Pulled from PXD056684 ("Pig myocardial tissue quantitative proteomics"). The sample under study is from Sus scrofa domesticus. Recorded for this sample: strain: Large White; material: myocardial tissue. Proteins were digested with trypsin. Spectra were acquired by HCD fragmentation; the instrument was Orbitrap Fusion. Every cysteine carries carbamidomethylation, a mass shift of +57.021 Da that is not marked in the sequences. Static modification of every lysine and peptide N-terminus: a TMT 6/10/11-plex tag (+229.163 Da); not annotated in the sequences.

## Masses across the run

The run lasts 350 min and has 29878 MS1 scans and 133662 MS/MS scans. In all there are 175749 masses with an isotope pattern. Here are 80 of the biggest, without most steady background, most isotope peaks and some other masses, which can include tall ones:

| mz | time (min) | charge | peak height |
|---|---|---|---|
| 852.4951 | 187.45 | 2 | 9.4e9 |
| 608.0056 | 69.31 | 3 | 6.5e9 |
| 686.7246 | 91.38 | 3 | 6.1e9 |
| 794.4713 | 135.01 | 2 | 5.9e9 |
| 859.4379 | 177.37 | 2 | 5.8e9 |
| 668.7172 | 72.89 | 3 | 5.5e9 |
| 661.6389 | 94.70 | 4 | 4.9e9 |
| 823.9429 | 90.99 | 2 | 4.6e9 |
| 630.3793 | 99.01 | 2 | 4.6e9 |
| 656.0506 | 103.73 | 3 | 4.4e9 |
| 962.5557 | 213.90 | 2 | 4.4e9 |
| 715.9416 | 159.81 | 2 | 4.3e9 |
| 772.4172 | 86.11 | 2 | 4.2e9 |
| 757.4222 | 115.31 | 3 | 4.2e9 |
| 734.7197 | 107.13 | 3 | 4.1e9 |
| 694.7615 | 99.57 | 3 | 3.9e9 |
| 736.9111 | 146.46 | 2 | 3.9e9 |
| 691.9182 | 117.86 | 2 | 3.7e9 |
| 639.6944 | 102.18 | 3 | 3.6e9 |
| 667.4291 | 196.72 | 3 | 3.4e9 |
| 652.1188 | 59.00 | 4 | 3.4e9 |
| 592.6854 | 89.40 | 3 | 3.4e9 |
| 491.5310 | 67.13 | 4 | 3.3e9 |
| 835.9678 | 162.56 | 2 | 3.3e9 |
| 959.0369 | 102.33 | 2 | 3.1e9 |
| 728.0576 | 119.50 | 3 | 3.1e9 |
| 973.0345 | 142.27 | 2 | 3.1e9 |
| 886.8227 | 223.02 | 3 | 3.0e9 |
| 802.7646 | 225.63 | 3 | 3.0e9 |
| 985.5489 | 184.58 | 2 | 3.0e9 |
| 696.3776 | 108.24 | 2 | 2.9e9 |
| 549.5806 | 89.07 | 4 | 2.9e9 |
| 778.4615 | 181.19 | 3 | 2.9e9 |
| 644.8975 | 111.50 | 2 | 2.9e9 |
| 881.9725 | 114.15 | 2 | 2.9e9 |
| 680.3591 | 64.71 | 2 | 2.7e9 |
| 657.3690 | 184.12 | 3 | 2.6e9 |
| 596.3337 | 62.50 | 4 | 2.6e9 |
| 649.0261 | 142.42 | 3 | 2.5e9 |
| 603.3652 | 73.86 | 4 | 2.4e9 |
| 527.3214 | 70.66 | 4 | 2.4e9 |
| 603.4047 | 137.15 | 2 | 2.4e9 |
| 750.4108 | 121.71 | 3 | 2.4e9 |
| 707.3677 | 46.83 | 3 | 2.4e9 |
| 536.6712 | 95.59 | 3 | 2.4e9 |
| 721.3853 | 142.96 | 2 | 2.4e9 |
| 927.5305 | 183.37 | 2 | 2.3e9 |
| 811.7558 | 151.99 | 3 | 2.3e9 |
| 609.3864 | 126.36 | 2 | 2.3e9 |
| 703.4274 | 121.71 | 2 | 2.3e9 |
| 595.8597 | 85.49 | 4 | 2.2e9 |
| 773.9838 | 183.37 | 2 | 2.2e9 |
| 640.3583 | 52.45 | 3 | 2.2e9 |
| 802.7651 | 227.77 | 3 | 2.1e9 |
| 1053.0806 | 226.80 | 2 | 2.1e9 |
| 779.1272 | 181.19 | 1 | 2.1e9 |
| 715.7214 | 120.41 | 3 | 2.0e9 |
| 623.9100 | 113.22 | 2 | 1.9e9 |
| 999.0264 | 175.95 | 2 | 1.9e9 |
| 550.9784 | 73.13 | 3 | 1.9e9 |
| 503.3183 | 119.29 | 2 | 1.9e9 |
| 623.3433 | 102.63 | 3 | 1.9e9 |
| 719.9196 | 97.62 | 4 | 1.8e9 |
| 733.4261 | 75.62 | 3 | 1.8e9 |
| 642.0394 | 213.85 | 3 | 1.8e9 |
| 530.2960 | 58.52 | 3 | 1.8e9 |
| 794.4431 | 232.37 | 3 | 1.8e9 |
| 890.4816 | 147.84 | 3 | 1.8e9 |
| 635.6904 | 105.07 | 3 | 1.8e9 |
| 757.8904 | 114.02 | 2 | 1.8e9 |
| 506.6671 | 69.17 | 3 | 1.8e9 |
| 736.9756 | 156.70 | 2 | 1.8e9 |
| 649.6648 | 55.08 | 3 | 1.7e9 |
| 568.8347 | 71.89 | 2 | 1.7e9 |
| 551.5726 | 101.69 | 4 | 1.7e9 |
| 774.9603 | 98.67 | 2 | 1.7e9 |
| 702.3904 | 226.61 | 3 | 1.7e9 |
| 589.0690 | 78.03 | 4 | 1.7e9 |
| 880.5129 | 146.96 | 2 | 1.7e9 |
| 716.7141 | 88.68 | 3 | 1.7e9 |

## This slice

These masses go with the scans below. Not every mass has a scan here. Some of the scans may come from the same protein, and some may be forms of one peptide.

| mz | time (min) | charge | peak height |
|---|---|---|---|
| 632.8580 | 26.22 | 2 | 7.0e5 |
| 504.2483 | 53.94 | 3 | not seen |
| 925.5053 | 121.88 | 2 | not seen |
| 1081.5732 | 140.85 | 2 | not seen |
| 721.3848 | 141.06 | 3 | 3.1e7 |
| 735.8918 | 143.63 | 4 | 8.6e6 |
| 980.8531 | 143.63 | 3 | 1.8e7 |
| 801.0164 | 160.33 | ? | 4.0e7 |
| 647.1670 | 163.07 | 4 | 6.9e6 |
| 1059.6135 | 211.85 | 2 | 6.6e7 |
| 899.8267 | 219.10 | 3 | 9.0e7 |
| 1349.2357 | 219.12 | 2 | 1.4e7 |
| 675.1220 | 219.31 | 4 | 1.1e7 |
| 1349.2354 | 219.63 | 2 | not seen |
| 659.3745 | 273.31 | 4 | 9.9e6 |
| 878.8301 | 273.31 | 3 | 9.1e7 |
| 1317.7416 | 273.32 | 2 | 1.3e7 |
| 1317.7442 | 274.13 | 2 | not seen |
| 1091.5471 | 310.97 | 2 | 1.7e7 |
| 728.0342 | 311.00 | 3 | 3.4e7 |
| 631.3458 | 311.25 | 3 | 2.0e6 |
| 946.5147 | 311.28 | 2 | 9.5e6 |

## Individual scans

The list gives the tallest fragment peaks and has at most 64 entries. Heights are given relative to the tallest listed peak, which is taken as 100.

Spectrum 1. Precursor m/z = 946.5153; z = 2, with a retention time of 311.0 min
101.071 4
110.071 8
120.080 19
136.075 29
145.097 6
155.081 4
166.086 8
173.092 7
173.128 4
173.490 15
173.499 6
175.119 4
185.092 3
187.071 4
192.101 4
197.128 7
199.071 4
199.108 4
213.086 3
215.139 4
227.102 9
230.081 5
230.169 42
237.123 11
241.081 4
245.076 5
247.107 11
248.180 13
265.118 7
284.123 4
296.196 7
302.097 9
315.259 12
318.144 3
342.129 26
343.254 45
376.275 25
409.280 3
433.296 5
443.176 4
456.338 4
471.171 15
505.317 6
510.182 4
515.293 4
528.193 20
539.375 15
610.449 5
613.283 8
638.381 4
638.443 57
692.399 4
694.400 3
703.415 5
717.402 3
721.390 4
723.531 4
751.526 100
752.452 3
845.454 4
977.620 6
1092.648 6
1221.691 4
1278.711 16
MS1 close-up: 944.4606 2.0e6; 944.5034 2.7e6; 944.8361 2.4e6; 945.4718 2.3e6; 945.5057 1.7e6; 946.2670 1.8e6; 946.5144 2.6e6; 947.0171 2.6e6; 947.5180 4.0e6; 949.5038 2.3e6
Fragment assignments: [(751.53, "b5"), (638.44, "b4"), (343.25, "b1"), (230.17, "tag ion"), (136.08, "immonium Y"), (342.13, "internal PED"), (528.19, "internal PEDEG"), (120.08, "immonium F"), (1278.71, "b10"), (471.17, "internal PEDE"), (539.38, "b3"), (315.26, "a1"), (247.11, "internal YT-18"), (237.12, "y2"), (302.10, "internal DEG"), (227.10, "internal PE"), (166.09, "y1"), (296.20, "internal PVV"), (265.12, "internal YT"), (173.09, "internal TA"), (197.13, "internal PV"), (977.62, "b7"), (1092.65, "b8"), (145.10, "internal TA-28"), (245.08, "internal ED"), (610.45, "a4"), (155.08, "internal TA-18"), (187.07, "internal EG"), (723.53, "a5"), (199.11, "internal PE-28"), (1221.69, "b9"), (409.28, "internal PVVL")]
Putative peptide: IPVVLPEDEGIYTAF (confidence 99%)
Protein: Titin (A0A8D1CN76)

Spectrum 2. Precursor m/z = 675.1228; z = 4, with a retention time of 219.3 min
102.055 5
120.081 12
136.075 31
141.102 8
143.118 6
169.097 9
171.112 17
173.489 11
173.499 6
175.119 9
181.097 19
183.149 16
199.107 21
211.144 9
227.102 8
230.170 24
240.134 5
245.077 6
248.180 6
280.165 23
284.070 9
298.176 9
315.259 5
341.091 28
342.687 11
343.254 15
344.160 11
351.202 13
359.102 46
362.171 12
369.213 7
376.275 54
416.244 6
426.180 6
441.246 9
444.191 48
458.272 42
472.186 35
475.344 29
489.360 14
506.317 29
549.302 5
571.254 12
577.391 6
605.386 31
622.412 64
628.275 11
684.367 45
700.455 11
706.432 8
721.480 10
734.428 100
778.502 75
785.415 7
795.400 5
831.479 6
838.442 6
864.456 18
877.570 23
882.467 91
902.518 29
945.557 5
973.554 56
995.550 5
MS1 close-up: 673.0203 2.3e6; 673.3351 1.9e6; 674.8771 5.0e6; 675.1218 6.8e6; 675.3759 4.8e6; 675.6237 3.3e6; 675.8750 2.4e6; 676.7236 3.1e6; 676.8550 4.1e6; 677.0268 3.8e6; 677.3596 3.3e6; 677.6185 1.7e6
Fragment assignments: [(734.43, "b4"), (882.47, "y8"), (973.55, "b7"), (684.37, "y6"), (458.27, "y4"), (136.08, "immonium Y"), (605.39, "b3"), (902.52, "b6"), (506.32, "b2"), (230.17, "tag ion"), (280.17, "internal PLS-18"), (199.11, "internal PT"), (181.10, "internal PT-18"), (864.46, "y8-18"), (171.11, "internal PT-28"), (183.15, "internal PL-28"), (343.25, "b1"), (362.17, "internal PTY"), (344.16, "internal PTY-18"), (342.69, "y6^2+"), (211.14, "internal PL"), (298.18, "internal PLS"), (175.12, "y1"), (169.10, "internal PA"), (441.25, "y4-17"), (141.10, "internal PA-28"), (227.10, "internal EP"), (706.43, "a4"), (369.21, "internal APLS"), (785.42, "y7"), (831.48, "b5"), (577.39, "a3"), (240.13, "internal PAA"), (945.56, "a7"), (102.06, "immonium E"), (995.55, "y9"), (315.26, "a1")]
Putative peptide: LYVEPAAPLSAPTYIPTPEPVSR (confidence 99%)
Protein: Titin (A0A8D1CN76)

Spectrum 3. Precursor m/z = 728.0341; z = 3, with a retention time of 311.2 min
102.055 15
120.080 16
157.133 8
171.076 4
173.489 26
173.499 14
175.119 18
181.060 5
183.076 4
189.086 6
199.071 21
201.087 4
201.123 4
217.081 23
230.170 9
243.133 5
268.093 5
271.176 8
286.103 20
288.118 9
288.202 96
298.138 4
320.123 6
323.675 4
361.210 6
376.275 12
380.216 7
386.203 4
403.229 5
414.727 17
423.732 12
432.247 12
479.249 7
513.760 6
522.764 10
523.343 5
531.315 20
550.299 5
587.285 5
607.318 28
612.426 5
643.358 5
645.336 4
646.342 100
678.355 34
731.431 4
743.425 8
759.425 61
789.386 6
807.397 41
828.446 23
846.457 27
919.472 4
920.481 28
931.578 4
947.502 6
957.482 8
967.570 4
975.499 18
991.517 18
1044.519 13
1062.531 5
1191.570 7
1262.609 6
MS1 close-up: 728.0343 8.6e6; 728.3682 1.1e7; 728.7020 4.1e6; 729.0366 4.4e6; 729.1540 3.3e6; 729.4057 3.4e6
Fragment assignments: [(646.34, "b4"), (288.20, "y2"), (759.43, "b5"), (807.40, "y7"), (678.36, "y6"), (920.48, "y8"), (607.32, "y5"), (846.46, "b6"), (828.45, "b6-18"), (217.08, "internal SE"), (199.07, "internal SE-18"), (531.32, "b3"), (975.50, "b7"), (991.52, "y9"), (175.12, "y1"), (120.08, "immonium F"), (102.06, "immonium E"), (1044.52, "b8-18"), (432.25, "b2"), (230.17, "tag ion"), (288.12, "internal SEA"), (271.18, "y2-17"), (957.48, "b7-18"), (1191.57, "b9"), (361.21, "b1"), (1262.61, "b10"), (320.12, "internal GFD"), (189.09, "internal SE-28"), (947.50, "a7"), (789.39, "y7-18"), (1062.53, "b8"), (550.30, "y4"), (243.13, "internal IE"), (403.23, "y3"), (201.09, "internal EA"), (731.43, "a5"), (201.12, "internal IS"), (386.20, "y3-17"), (183.08, "internal EA-18")]
Putative peptide: MAVDISESEAIEAGFDLR (confidence 99%)
Protein: Titin (A0A8D1CN76)

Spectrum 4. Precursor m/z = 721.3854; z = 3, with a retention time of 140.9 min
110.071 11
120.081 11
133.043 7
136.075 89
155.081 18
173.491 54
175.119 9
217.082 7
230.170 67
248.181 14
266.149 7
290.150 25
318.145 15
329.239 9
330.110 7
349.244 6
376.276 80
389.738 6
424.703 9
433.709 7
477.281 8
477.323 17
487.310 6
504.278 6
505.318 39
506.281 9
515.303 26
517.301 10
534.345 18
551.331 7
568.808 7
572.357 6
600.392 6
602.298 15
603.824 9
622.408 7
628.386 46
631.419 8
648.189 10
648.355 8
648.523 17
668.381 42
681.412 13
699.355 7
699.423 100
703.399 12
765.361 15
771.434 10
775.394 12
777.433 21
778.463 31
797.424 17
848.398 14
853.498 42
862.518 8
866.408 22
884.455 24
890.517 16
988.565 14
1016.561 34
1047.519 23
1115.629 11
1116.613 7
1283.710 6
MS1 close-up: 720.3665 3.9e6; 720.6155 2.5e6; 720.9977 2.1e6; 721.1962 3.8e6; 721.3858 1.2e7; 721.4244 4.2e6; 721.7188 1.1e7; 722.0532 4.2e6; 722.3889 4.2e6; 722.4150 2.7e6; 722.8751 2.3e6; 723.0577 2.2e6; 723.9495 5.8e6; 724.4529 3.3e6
Fragment assignments: [(699.42, "b5"), (136.08, "immonium Y"), (376.28, "y1"), (230.17, "tag ion"), (628.39, "b4"), (853.50, "b7"), (668.38, "y3"), (505.32, "y2"), (1016.56, "b8"), (778.46, "b6-18"), (515.30, "b3"), (884.46, "y5"), (1047.52, "y6"), (155.08, "internal PG"), (797.42, "y4"), (318.15, "internal PGY"), (988.57, "a8"), (681.41, "b5-18"), (1115.63, "b9"), (329.24, "b1"), (217.08, "internal SE"), (600.39, "a4"), (487.31, "a3")]
Putative peptide: VGEIAPGYVYSEYEK (confidence 99%)
Protein: Titin (A0A8D1CN76)

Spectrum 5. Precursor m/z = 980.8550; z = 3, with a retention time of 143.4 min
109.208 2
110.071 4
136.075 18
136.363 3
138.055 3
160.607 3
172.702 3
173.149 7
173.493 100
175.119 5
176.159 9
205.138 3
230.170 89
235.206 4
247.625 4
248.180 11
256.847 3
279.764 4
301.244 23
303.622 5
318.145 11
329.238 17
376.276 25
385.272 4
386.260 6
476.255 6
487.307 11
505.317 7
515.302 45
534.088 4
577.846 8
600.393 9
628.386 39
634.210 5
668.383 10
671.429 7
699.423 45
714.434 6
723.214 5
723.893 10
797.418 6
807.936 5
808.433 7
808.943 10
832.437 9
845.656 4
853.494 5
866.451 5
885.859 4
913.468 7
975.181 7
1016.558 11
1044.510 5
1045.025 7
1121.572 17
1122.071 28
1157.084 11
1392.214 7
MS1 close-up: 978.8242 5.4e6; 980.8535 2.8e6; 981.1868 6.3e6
Compared with scan 4, the neutral mass is about 778.41 Da heavier. The peaks in common include that scan's b4, b5, b7, b8, y1, y2, y3 and y4.
Fragment assignments: [(230.17, "tag ion"), (699.42, "b5"), (515.30, "b3"), (628.39, "b4"), (1122.07, "y14^2+ iso1"), (376.28, "y1"), (301.24, "a1"), (136.08, "immonium Y"), (1121.57, "y14^2+"), (329.24, "b1"), (1016.56, "b8"), (318.15, "internal PGY"), (487.31, "a3"), (1157.08, "y15^2+"), (668.38, "y3"), (723.89, "y7^2+"), (600.39, "a4"), (577.85, "y5^2+"), (913.47, "y10^2+"), (975.18, "prec-17^3+"), (671.43, "a5"), (505.32, "y2"), (797.42, "y4"), (386.26, "b2"), (853.49, "b7")]
Putative peptide: VGEIAPGYVYSEYEKEYEK (confidence 99%)
Protein: Titin (A0A8D1CN76)

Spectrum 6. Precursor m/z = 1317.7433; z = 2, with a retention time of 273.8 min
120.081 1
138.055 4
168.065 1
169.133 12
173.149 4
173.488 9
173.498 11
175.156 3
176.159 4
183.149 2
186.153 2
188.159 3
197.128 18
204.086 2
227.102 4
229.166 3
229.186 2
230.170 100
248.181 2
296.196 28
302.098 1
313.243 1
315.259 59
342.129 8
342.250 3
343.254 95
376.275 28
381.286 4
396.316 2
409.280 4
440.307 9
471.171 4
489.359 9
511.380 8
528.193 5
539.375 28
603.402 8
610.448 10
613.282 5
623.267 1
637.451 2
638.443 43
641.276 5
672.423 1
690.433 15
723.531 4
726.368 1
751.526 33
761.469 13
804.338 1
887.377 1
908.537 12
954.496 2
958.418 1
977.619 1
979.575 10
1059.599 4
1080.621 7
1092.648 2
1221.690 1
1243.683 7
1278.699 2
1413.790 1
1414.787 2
Compared with scan 1, this peptide measures about 742.46 Da heavier. Shared peaks include that scan's b1, b3, b4, b5, b7, b8, b9 and b10. Shifted by that mass: scan 1's y1 to 908.54 (y6 here), y2 to 979.58 (y7 here).
Fragment assignments: [(230.17, "tag ion"), (343.25, "b1"), (315.26, "a1"), (638.44, "b4"), (751.53, "b5"), (296.20, "internal PVV"), (539.38, "b3"), (376.28, "y1"), (197.13, "internal PV"), (690.43, "y4"), (761.47, "y5"), (908.54, "y6"), (169.13, "internal PV-28"), (979.58, "y7"), (610.45, "a4"), (489.36, "y2"), (440.31, "b2"), (511.38, "a3"), (603.40, "y3"), (342.13, "internal PED"), (1080.62, "y8"), (1243.68, "y9"), (641.28, "internal PEDEGI"), (528.19, "internal PEDEG"), (409.28, "internal PVVL"), (723.53, "a5"), (471.17, "internal PEDE"), (227.10, "internal PE"), (1092.65, "b8"), (1278.70, "b10"), (1414.79, "y11 iso1"), (1413.79, "y11"), (1221.69, "b9"), (977.62, "b7"), (672.42, "y4-18"), (302.10, "internal DEG"), (120.08, "immonium F")]
Putative peptide: IPVVLPEDEGIYTAFASNIK (confidence 99%)
Protein: Titin (A0A8D1CN76)

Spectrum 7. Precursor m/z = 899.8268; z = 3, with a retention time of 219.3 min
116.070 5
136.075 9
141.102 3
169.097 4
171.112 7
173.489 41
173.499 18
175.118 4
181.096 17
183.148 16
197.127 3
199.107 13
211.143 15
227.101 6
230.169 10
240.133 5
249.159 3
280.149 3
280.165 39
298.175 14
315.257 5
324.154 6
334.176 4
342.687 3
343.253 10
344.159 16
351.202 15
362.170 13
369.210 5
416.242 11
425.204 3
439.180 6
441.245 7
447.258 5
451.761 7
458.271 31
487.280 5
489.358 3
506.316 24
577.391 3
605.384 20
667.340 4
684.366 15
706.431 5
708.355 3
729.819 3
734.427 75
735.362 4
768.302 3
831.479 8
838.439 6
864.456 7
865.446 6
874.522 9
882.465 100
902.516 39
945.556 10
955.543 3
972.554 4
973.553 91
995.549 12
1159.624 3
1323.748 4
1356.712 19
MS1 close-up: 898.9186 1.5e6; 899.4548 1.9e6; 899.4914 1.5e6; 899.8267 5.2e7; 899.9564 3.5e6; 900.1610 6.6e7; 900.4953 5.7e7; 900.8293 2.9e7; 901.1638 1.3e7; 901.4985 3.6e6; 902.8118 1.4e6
Same neutral mass as scan 2, at another charge and at about the same time. Shared peaks include scan 2's b6, b7, y1, y4, y6, y6^2+, y8 and y9.
Fragment assignments: [(882.47, "y8"), (973.55, "b7"), (734.43, "b4"), (280.17, "internal PLS-18"), (902.52, "b6"), (458.27, "y4"), (506.32, "b2"), (605.38, "b3"), (1356.71, "y12"), (181.10, "internal PT-18"), (183.15, "internal PL-28"), (344.16, "internal PTY-18"), (684.37, "y6"), (211.14, "internal PL"), (298.18, "internal PLS"), (362.17, "internal PTY"), (199.11, "internal PT"), (995.55, "y9"), (945.56, "a7"), (343.25, "b1"), (230.17, "tag ion"), (136.08, "immonium Y"), (874.52, "a6"), (831.48, "b5"), (864.46, "y8-18"), (441.25, "y4-17"), (171.11, "internal PT-28"), (227.10, "internal EP"), (865.45, "y8-17"), (324.15, "internal PEP"), (240.13, "internal PAA"), (706.43, "a4"), (315.26, "a1"), (369.21, "internal APLS"), (169.10, "internal PA"), (667.34, "y6-17"), (175.12, "y1"), (334.18, "y6-17^2+"), (1323.75, "b11-18"), (342.69, "y6^2+"), (955.54, "b7-18"), (425.20, "internal PTPE"), (197.13, "internal PV"), (577.39, "a3"), (141.10, "internal PA-28")]
Putative peptide: LYVEPAAPLSAPTYIPTPEPVSR (confidence 99%)
Protein: Titin (A0A8D1CN76)

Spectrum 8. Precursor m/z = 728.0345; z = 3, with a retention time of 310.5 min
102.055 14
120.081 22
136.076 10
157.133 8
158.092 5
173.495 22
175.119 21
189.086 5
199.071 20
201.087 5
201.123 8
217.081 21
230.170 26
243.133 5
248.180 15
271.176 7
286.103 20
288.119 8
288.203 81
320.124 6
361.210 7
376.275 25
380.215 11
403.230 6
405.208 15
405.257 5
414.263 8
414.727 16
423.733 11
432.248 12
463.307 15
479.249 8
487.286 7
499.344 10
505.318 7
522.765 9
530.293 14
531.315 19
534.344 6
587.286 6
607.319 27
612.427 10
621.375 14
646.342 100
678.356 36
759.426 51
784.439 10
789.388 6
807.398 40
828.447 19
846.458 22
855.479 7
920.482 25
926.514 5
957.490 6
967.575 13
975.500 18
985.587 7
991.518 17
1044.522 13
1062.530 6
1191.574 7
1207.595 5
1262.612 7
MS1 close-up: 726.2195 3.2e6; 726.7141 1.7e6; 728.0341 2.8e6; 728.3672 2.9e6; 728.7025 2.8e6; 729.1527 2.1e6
Same precursor as scan 3. Recurring here: scan 3's y1, y2, y3, y5, y6, y7, y8 and y9.
Fragment assignments: [(646.34, "b4"), (288.20, "y2"), (759.43, "b5"), (807.40, "y7"), (678.36, "y6"), (607.32, "y5"), (230.17, "tag ion"), (920.48, "y8"), (120.08, "immonium F"), (846.46, "b6"), (175.12, "y1"), (217.08, "internal SE"), (199.07, "internal SE-18"), (531.32, "b3"), (828.45, "b6-18"), (975.50, "b7"), (991.52, "y9"), (102.06, "immonium E"), (1044.52, "b8-18"), (432.25, "b2"), (201.12, "internal IS"), (288.12, "internal SEA"), (1262.61, "b10"), (271.18, "y2-17"), (361.21, "b1"), (1191.57, "b9"), (320.12, "internal GFD"), (403.23, "y3"), (957.49, "b7-18"), (789.39, "y7-18"), (1062.53, "b8"), (1207.60, "y11"), (201.09, "internal EA"), (158.09, "y1-17"), (189.09, "internal SE-28"), (243.13, "internal IE")]
Putative peptide: MAVDISESEAIEAGFDLR (confidence 99%)
Protein: Titin (A0A8D1CN76)

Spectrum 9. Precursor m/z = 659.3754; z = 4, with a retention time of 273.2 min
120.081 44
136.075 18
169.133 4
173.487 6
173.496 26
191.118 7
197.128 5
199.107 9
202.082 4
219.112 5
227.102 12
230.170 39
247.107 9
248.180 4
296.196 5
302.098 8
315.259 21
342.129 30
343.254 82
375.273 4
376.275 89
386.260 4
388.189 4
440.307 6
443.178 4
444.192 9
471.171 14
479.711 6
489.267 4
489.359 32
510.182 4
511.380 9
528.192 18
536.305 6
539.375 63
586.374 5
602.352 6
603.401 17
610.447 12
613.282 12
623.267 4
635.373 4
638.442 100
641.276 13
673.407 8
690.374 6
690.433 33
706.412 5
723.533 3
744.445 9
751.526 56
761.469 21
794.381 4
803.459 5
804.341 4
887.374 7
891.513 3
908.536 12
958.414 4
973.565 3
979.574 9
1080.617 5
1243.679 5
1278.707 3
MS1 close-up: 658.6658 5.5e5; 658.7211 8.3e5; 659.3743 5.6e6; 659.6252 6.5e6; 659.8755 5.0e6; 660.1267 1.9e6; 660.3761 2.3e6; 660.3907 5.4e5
Same neutral mass as scan 6, in a different charge state. Recurring here: scan 6's y2, y3, y4, y5, y6, y7, y8 and y9.
Fragment assignments: [(638.44, "b4"), (376.28, "y1"), (343.25, "b1"), (539.38, "b3"), (751.53, "b5"), (120.08, "immonium F"), (230.17, "tag ion"), (690.43, "y4"), (489.36, "y2"), (342.13, "internal PED"), (315.26, "a1"), (761.47, "y5"), (136.08, "immonium Y"), (528.19, "internal PEDEG"), (603.40, "y3"), (471.17, "internal PEDE"), (641.28, "internal PEDEGI"), (908.54, "y6"), (610.45, "a4"), (227.10, "internal PE"), (979.57, "y7"), (511.38, "a3"), (744.45, "y5-17"), (199.11, "internal PE-28"), (673.41, "y4-17"), (302.10, "internal DEG"), (191.12, "internal AF-28"), (440.31, "b2"), (1243.68, "y9"), (219.11, "internal AF"), (197.13, "internal PV"), (296.20, "internal PVV"), (586.37, "y3-17"), (1080.62, "y8"), (202.08, "internal SN"), (635.37, "internal PVVLPE"), (169.13, "internal PV-28"), (891.51, "y6-17"), (1278.71, "b10"), (723.53, "a5")]
Putative peptide: IPVVLPEDEGIYTAFASNIK (confidence 99%)
Protein: Titin (A0A8D1CN76)

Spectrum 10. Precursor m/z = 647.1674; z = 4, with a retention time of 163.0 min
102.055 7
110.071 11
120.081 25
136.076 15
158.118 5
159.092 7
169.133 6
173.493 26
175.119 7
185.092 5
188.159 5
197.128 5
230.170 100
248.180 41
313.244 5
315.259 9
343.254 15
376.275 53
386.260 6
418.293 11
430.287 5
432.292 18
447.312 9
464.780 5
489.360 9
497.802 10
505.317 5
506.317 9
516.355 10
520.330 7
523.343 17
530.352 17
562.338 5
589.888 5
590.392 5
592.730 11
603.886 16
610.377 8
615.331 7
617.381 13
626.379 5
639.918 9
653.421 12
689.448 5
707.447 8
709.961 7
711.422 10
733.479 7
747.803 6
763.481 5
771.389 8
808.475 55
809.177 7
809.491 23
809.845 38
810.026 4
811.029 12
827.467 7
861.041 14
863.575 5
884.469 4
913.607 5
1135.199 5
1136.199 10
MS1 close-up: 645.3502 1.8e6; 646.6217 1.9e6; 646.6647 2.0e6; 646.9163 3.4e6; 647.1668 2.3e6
Fragment assignments: [(230.17, "tag ion"), (808.48, "y5"), (376.28, "y1"), (120.08, "immonium F"), (432.29, "b3^2+"), (523.34, "y2"), (530.35, "b5^2+"), (603.89, "b6^2+"), (136.08, "immonium Y"), (343.25, "b1"), (861.04, "y11^2+"), (653.42, "b7^2+"), (592.73, "b9^3+"), (711.42, "y4"), (315.26, "a1"), (639.92, "y7^2+"), (506.32, "b2"), (610.38, "y3"), (709.96, "b8^2+"), (747.80, "y13^3+"), (169.13, "internal PV-28"), (197.13, "internal PV"), (689.45, "y8^2+"), (913.61, "internal PVFVLK"), (863.58, "b3")]
Putative peptide: LYKPVFVLKPTSFK as its M+2 isotope (confidence 99%)
Protein: Titin (A0A8D1CN76)

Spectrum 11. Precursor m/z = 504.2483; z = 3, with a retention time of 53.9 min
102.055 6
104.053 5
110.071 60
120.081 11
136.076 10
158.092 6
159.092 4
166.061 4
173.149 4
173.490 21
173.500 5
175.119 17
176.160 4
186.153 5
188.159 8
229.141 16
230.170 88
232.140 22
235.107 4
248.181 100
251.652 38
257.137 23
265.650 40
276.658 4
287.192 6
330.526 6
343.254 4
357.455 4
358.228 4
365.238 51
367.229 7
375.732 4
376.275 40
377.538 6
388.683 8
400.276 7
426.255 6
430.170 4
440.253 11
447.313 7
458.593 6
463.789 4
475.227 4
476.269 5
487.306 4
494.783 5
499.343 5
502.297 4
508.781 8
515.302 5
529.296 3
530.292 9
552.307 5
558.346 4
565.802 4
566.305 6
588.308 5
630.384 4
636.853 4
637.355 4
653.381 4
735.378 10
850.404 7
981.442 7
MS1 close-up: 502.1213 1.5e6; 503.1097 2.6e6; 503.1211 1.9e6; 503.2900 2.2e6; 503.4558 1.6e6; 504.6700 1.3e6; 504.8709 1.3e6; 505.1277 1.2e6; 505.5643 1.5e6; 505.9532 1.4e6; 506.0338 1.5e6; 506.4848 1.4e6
Fragment assignments: [(230.17, "tag ion"), (110.07, "immonium H"), (365.24, "a1"), (265.65, "b2^2+"), (232.14, "y2"), (175.12, "y1"), (120.08, "immonium F"), (136.08, "immonium Y"), (735.38, "y6"), (530.29, "b2"), (388.68, "b4^2+"), (850.40, "y7"), (981.44, "y8"), (158.09, "y1-17"), (588.31, "y5"), (104.05, "immonium M"), (502.30, "a2"), (475.23, "y4")]
Putative peptide: YHMDFLQDGR (confidence 99%)
Protein: Titin (A0A8D1CN76)

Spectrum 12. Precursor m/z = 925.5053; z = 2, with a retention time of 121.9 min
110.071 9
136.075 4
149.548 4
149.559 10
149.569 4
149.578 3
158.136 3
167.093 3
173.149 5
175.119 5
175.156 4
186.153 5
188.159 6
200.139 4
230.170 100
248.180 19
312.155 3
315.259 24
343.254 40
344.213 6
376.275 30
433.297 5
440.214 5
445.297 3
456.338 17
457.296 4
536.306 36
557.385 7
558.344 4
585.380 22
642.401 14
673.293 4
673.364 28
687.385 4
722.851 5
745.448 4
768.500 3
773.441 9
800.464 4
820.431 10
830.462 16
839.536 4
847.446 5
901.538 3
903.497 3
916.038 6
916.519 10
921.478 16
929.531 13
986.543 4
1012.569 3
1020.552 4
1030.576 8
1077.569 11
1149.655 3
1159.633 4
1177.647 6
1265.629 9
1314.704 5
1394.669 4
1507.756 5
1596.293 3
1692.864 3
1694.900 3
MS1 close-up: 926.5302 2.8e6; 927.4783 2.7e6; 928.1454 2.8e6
Fragment assignments: [(230.17, "tag ion"), (343.25, "b1"), (536.31, "y2"), (376.28, "y1"), (673.36, "y3"), (315.26, "a1"), (585.38, "b3"), (456.34, "b2"), (830.46, "b6"), (921.48, "y5"), (642.40, "b4"), (929.53, "b7"), (1077.57, "y7"), (820.43, "y4"), (773.44, "b5"), (1265.63, "y9"), (110.07, "immonium H"), (1030.58, "b8"), (557.39, "a3"), (1177.65, "b9"), (1507.76, "y11"), (1314.70, "b10"), (1394.67, "y10"), (1159.63, "b9-18"), (745.45, "a5"), (1020.55, "y6"), (1012.57, "b8-18"), (901.54, "a7"), (1149.66, "a9")]
Putative peptide: ILEGMGVTFHCK (confidence 99%)
Protein: Titin (A0A8D1CN76)

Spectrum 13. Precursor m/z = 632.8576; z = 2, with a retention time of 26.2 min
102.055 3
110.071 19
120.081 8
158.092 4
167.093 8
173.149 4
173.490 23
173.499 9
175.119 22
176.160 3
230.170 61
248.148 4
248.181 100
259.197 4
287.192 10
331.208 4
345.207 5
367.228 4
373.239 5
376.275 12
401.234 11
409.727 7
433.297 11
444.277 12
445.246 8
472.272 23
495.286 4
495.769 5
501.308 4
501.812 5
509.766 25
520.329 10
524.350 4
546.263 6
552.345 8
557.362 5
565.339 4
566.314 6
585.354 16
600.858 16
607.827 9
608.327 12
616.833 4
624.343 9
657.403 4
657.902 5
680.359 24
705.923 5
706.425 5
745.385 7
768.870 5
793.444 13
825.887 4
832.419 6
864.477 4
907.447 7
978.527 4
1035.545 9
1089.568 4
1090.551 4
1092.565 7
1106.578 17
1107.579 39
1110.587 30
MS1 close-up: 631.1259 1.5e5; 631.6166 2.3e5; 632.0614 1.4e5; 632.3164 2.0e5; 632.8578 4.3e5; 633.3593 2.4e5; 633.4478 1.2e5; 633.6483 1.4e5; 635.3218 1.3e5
Fragment assignments: [(230.17, "tag ion"), (680.36, "y4"), (472.27, "b3"), (585.35, "b4"), (793.44, "y5"), (444.28, "a3"), (376.28, "y1"), (401.23, "b2"), (433.30, "y2"), (520.33, "y3"), (287.19, "b1"), (624.34, "prec-17^2+"), (745.39, "b5"), (832.42, "b6"), (373.24, "a2"), (557.36, "a4"), (864.48, "y6"), (259.20, "a1"), (978.53, "y7")]
Putative peptide: GNAICSGK (confidence 99%)
Protein: Titin (A0A8D1CN76)

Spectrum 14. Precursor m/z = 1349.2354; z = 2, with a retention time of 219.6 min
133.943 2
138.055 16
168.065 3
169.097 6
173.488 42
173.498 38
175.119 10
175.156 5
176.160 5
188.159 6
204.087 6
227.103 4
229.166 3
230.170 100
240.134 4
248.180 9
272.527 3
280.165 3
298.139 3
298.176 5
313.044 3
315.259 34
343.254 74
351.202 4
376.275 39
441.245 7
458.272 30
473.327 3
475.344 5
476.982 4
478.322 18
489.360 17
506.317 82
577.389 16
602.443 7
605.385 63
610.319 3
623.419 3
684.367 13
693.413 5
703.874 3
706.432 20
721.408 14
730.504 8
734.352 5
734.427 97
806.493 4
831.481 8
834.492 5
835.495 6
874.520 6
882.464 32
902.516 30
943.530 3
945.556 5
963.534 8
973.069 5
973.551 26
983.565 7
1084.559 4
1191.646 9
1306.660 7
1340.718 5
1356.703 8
Same neutral mass as scan 7, at another charge and at about the same time. Recurring here: scan 7's b5, b6, b7, y1, y4, y6, y8 and y12.
Fragment assignments: [(230.17, "tag ion"), (734.43, "b4"), (506.32, "b2"), (343.25, "b1"), (605.39, "b3"), (315.26, "a1"), (882.46, "y8"), (458.27, "y4"), (902.52, "b6"), (973.55, "b7"), (706.43, "a4"), (478.32, "a2"), (577.39, "a3"), (684.37, "y6"), (175.12, "y1"), (1356.70, "y12"), (831.48, "b5"), (441.25, "y4-17"), (874.52, "a6"), (169.10, "internal PA"), (945.56, "a7"), (298.18, "internal PLS"), (1340.72, "prec-17^2+"), (227.10, "internal EP"), (240.13, "internal PAA"), (298.14, "internal EPA"), (280.17, "internal PLS-18")]
Putative peptide: LYVEPAAPLSAPTYIPTPEPVSR (confidence 99%)
Protein: Titin (A0A8D1CN76)

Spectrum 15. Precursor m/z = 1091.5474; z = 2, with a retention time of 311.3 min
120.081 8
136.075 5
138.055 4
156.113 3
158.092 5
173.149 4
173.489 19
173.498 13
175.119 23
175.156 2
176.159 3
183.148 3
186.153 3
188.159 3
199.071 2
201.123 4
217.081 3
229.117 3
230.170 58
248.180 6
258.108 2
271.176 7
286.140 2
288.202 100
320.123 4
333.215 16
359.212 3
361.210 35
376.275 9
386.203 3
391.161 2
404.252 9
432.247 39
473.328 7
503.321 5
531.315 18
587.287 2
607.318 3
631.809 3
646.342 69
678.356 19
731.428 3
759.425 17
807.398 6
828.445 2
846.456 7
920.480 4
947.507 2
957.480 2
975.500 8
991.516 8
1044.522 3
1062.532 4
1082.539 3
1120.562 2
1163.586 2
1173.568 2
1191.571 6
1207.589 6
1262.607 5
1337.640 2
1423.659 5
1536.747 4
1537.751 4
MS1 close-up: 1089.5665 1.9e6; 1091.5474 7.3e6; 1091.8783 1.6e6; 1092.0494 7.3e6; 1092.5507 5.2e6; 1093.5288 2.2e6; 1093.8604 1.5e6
The same neutral mass as scan 3, in a different charge state and at about the same time. Shared peaks include scan 3's b10, y1, y2, y5, y6, y7, y8 and y9.
Fragment assignments: [(288.20, "y2"), (646.34, "b4"), (230.17, "tag ion"), (432.25, "b2"), (361.21, "b1"), (175.12, "y1"), (678.36, "y6"), (531.32, "b3"), (759.43, "b5"), (333.22, "a1"), (404.25, "a2"), (975.50, "b7"), (991.52, "y9"), (120.08, "immonium F"), (271.18, "y2-17"), (846.46, "b6"), (1207.59, "y11"), (807.40, "y7"), (1191.57, "b9"), (1262.61, "b10"), (503.32, "a3"), (1423.66, "y13"), (158.09, "y1-17"), (1062.53, "b8"), (1537.75, "y14 iso1"), (201.12, "internal IS"), (1536.75, "y14"), (920.48, "y8"), (320.12, "internal GFD"), (386.20, "y3-17"), (731.43, "a5"), (1082.54, "prec-18^2+"), (217.08, "internal SE"), (229.12, "internal DI"), (607.32, "y5"), (1044.52, "b8-18"), (828.45, "b6-18"), (199.07, "internal SE-18"), (1173.57, "b9-18"), (947.51, "a7"), (1120.56, "y10"), (957.48, "b7-18"), (286.14, "internal AVD"), (1163.59, "a9"), (258.11, "internal EAG"), (391.16, "internal AGFD")]
Putative peptide: MAVDISESEAIEAGFDLR (confidence 99%)
Protein: Titin (A0A8D1CN76)

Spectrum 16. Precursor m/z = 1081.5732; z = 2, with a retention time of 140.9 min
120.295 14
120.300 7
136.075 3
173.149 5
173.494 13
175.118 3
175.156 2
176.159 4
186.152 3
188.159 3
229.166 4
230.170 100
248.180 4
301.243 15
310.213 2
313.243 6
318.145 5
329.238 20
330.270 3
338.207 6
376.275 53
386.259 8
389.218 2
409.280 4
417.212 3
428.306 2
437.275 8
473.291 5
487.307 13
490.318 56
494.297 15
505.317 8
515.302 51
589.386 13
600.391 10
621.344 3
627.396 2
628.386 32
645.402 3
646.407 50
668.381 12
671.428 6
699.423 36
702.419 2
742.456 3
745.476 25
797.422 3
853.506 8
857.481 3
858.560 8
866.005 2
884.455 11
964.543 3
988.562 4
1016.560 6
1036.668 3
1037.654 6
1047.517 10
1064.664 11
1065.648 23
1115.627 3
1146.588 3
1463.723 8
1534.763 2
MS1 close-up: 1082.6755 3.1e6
The same neutral mass as scan 4, at another charge and at about the same time. Recurring here: that scan's b8, b9, y1, y2, y3, y4, y5 and y6.
Fragment assignments: [(230.17, "tag ion"), (376.28, "y1"), (515.30, "b3"), (699.42, "b5"), (628.39, "b4"), (329.24, "b1"), (301.24, "a1"), (487.31, "a3"), (668.38, "y3"), (884.46, "y5"), (1047.52, "y6"), (600.39, "a4"), (1463.72, "y10"), (386.26, "b2"), (505.32, "y2"), (671.43, "a5"), (1016.56, "b8"), (318.15, "internal PGY"), (988.56, "a8"), (1115.63, "b9"), (797.42, "y4"), (417.21, "internal PGYV"), (1146.59, "y7"), (136.08, "immonium Y"), (1534.76, "y11")]
Putative peptide: VGEIAPGYVYSEYEK (confidence 99%)
Protein: Titin (A0A8D1CN76)

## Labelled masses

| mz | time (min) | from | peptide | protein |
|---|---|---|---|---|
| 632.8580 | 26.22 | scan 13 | GNAICSGK | Titin (A0A8D1CN76) |
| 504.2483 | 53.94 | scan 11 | YHMDFLQDGR | Titin (A0A8D1CN76) |
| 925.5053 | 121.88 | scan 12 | ILEGMGVTFHCK | Titin (A0A8D1CN76) |
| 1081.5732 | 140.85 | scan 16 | VGEIAPGYVYSEYEK | Titin (A0A8D1CN76) |
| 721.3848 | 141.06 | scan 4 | VGEIAPGYVYSEYEK | Titin (A0A8D1CN76) |
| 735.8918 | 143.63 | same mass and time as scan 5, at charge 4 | VGEIAPGYVYSEYEKEYEK | Titin (A0A8D1CN76) |
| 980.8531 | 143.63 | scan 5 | VGEIAPGYVYSEYEKEYEK | Titin (A0A8D1CN76) |
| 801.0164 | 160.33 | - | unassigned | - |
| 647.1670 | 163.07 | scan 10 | LYKPVFVLKPTSFK as its M+2 isotope | Titin (A0A8D1CN76) |
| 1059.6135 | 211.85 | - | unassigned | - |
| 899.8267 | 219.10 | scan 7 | LYVEPAAPLSAPTYIPTPEPVSR | Titin (A0A8D1CN76) |
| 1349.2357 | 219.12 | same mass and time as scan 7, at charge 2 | LYVEPAAPLSAPTYIPTPEPVSR | Titin (A0A8D1CN76) |
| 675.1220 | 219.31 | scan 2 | LYVEPAAPLSAPTYIPTPEPVSR | Titin (A0A8D1CN76) |
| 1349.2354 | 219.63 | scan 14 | LYVEPAAPLSAPTYIPTPEPVSR | Titin (A0A8D1CN76) |
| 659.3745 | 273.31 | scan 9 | IPVVLPEDEGIYTAFASNIK | Titin (A0A8D1CN76) |
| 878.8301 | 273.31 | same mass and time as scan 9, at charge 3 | IPVVLPEDEGIYTAFASNIK | Titin (A0A8D1CN76) |
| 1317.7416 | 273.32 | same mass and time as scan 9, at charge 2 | IPVVLPEDEGIYTAFASNIK | Titin (A0A8D1CN76) |
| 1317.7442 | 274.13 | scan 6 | IPVVLPEDEGIYTAFASNIK | Titin (A0A8D1CN76) |
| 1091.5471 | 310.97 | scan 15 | MAVDISESEAIEAGFDLR | Titin (A0A8D1CN76) |
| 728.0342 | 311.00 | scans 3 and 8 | MAVDISESEAIEAGFDLR | Titin (A0A8D1CN76) |
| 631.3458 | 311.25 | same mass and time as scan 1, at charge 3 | IPVVLPEDEGIYTAF | Titin (A0A8D1CN76) |
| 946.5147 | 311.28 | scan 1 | IPVVLPEDEGIYTAF | Titin (A0A8D1CN76) |

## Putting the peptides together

- Scans 1, 2, 3, 4, 5, 6, 7, 8, 9, 10, 11, 12, 13, 14, 15 and 16: 10 peptides of Titin (A0A8D1CN76). These scans cover residues 1146-1164, 1223-1240, 1246-1257, 1281-1290, 1295-1345 and 1393-1406 of its 27023 residues.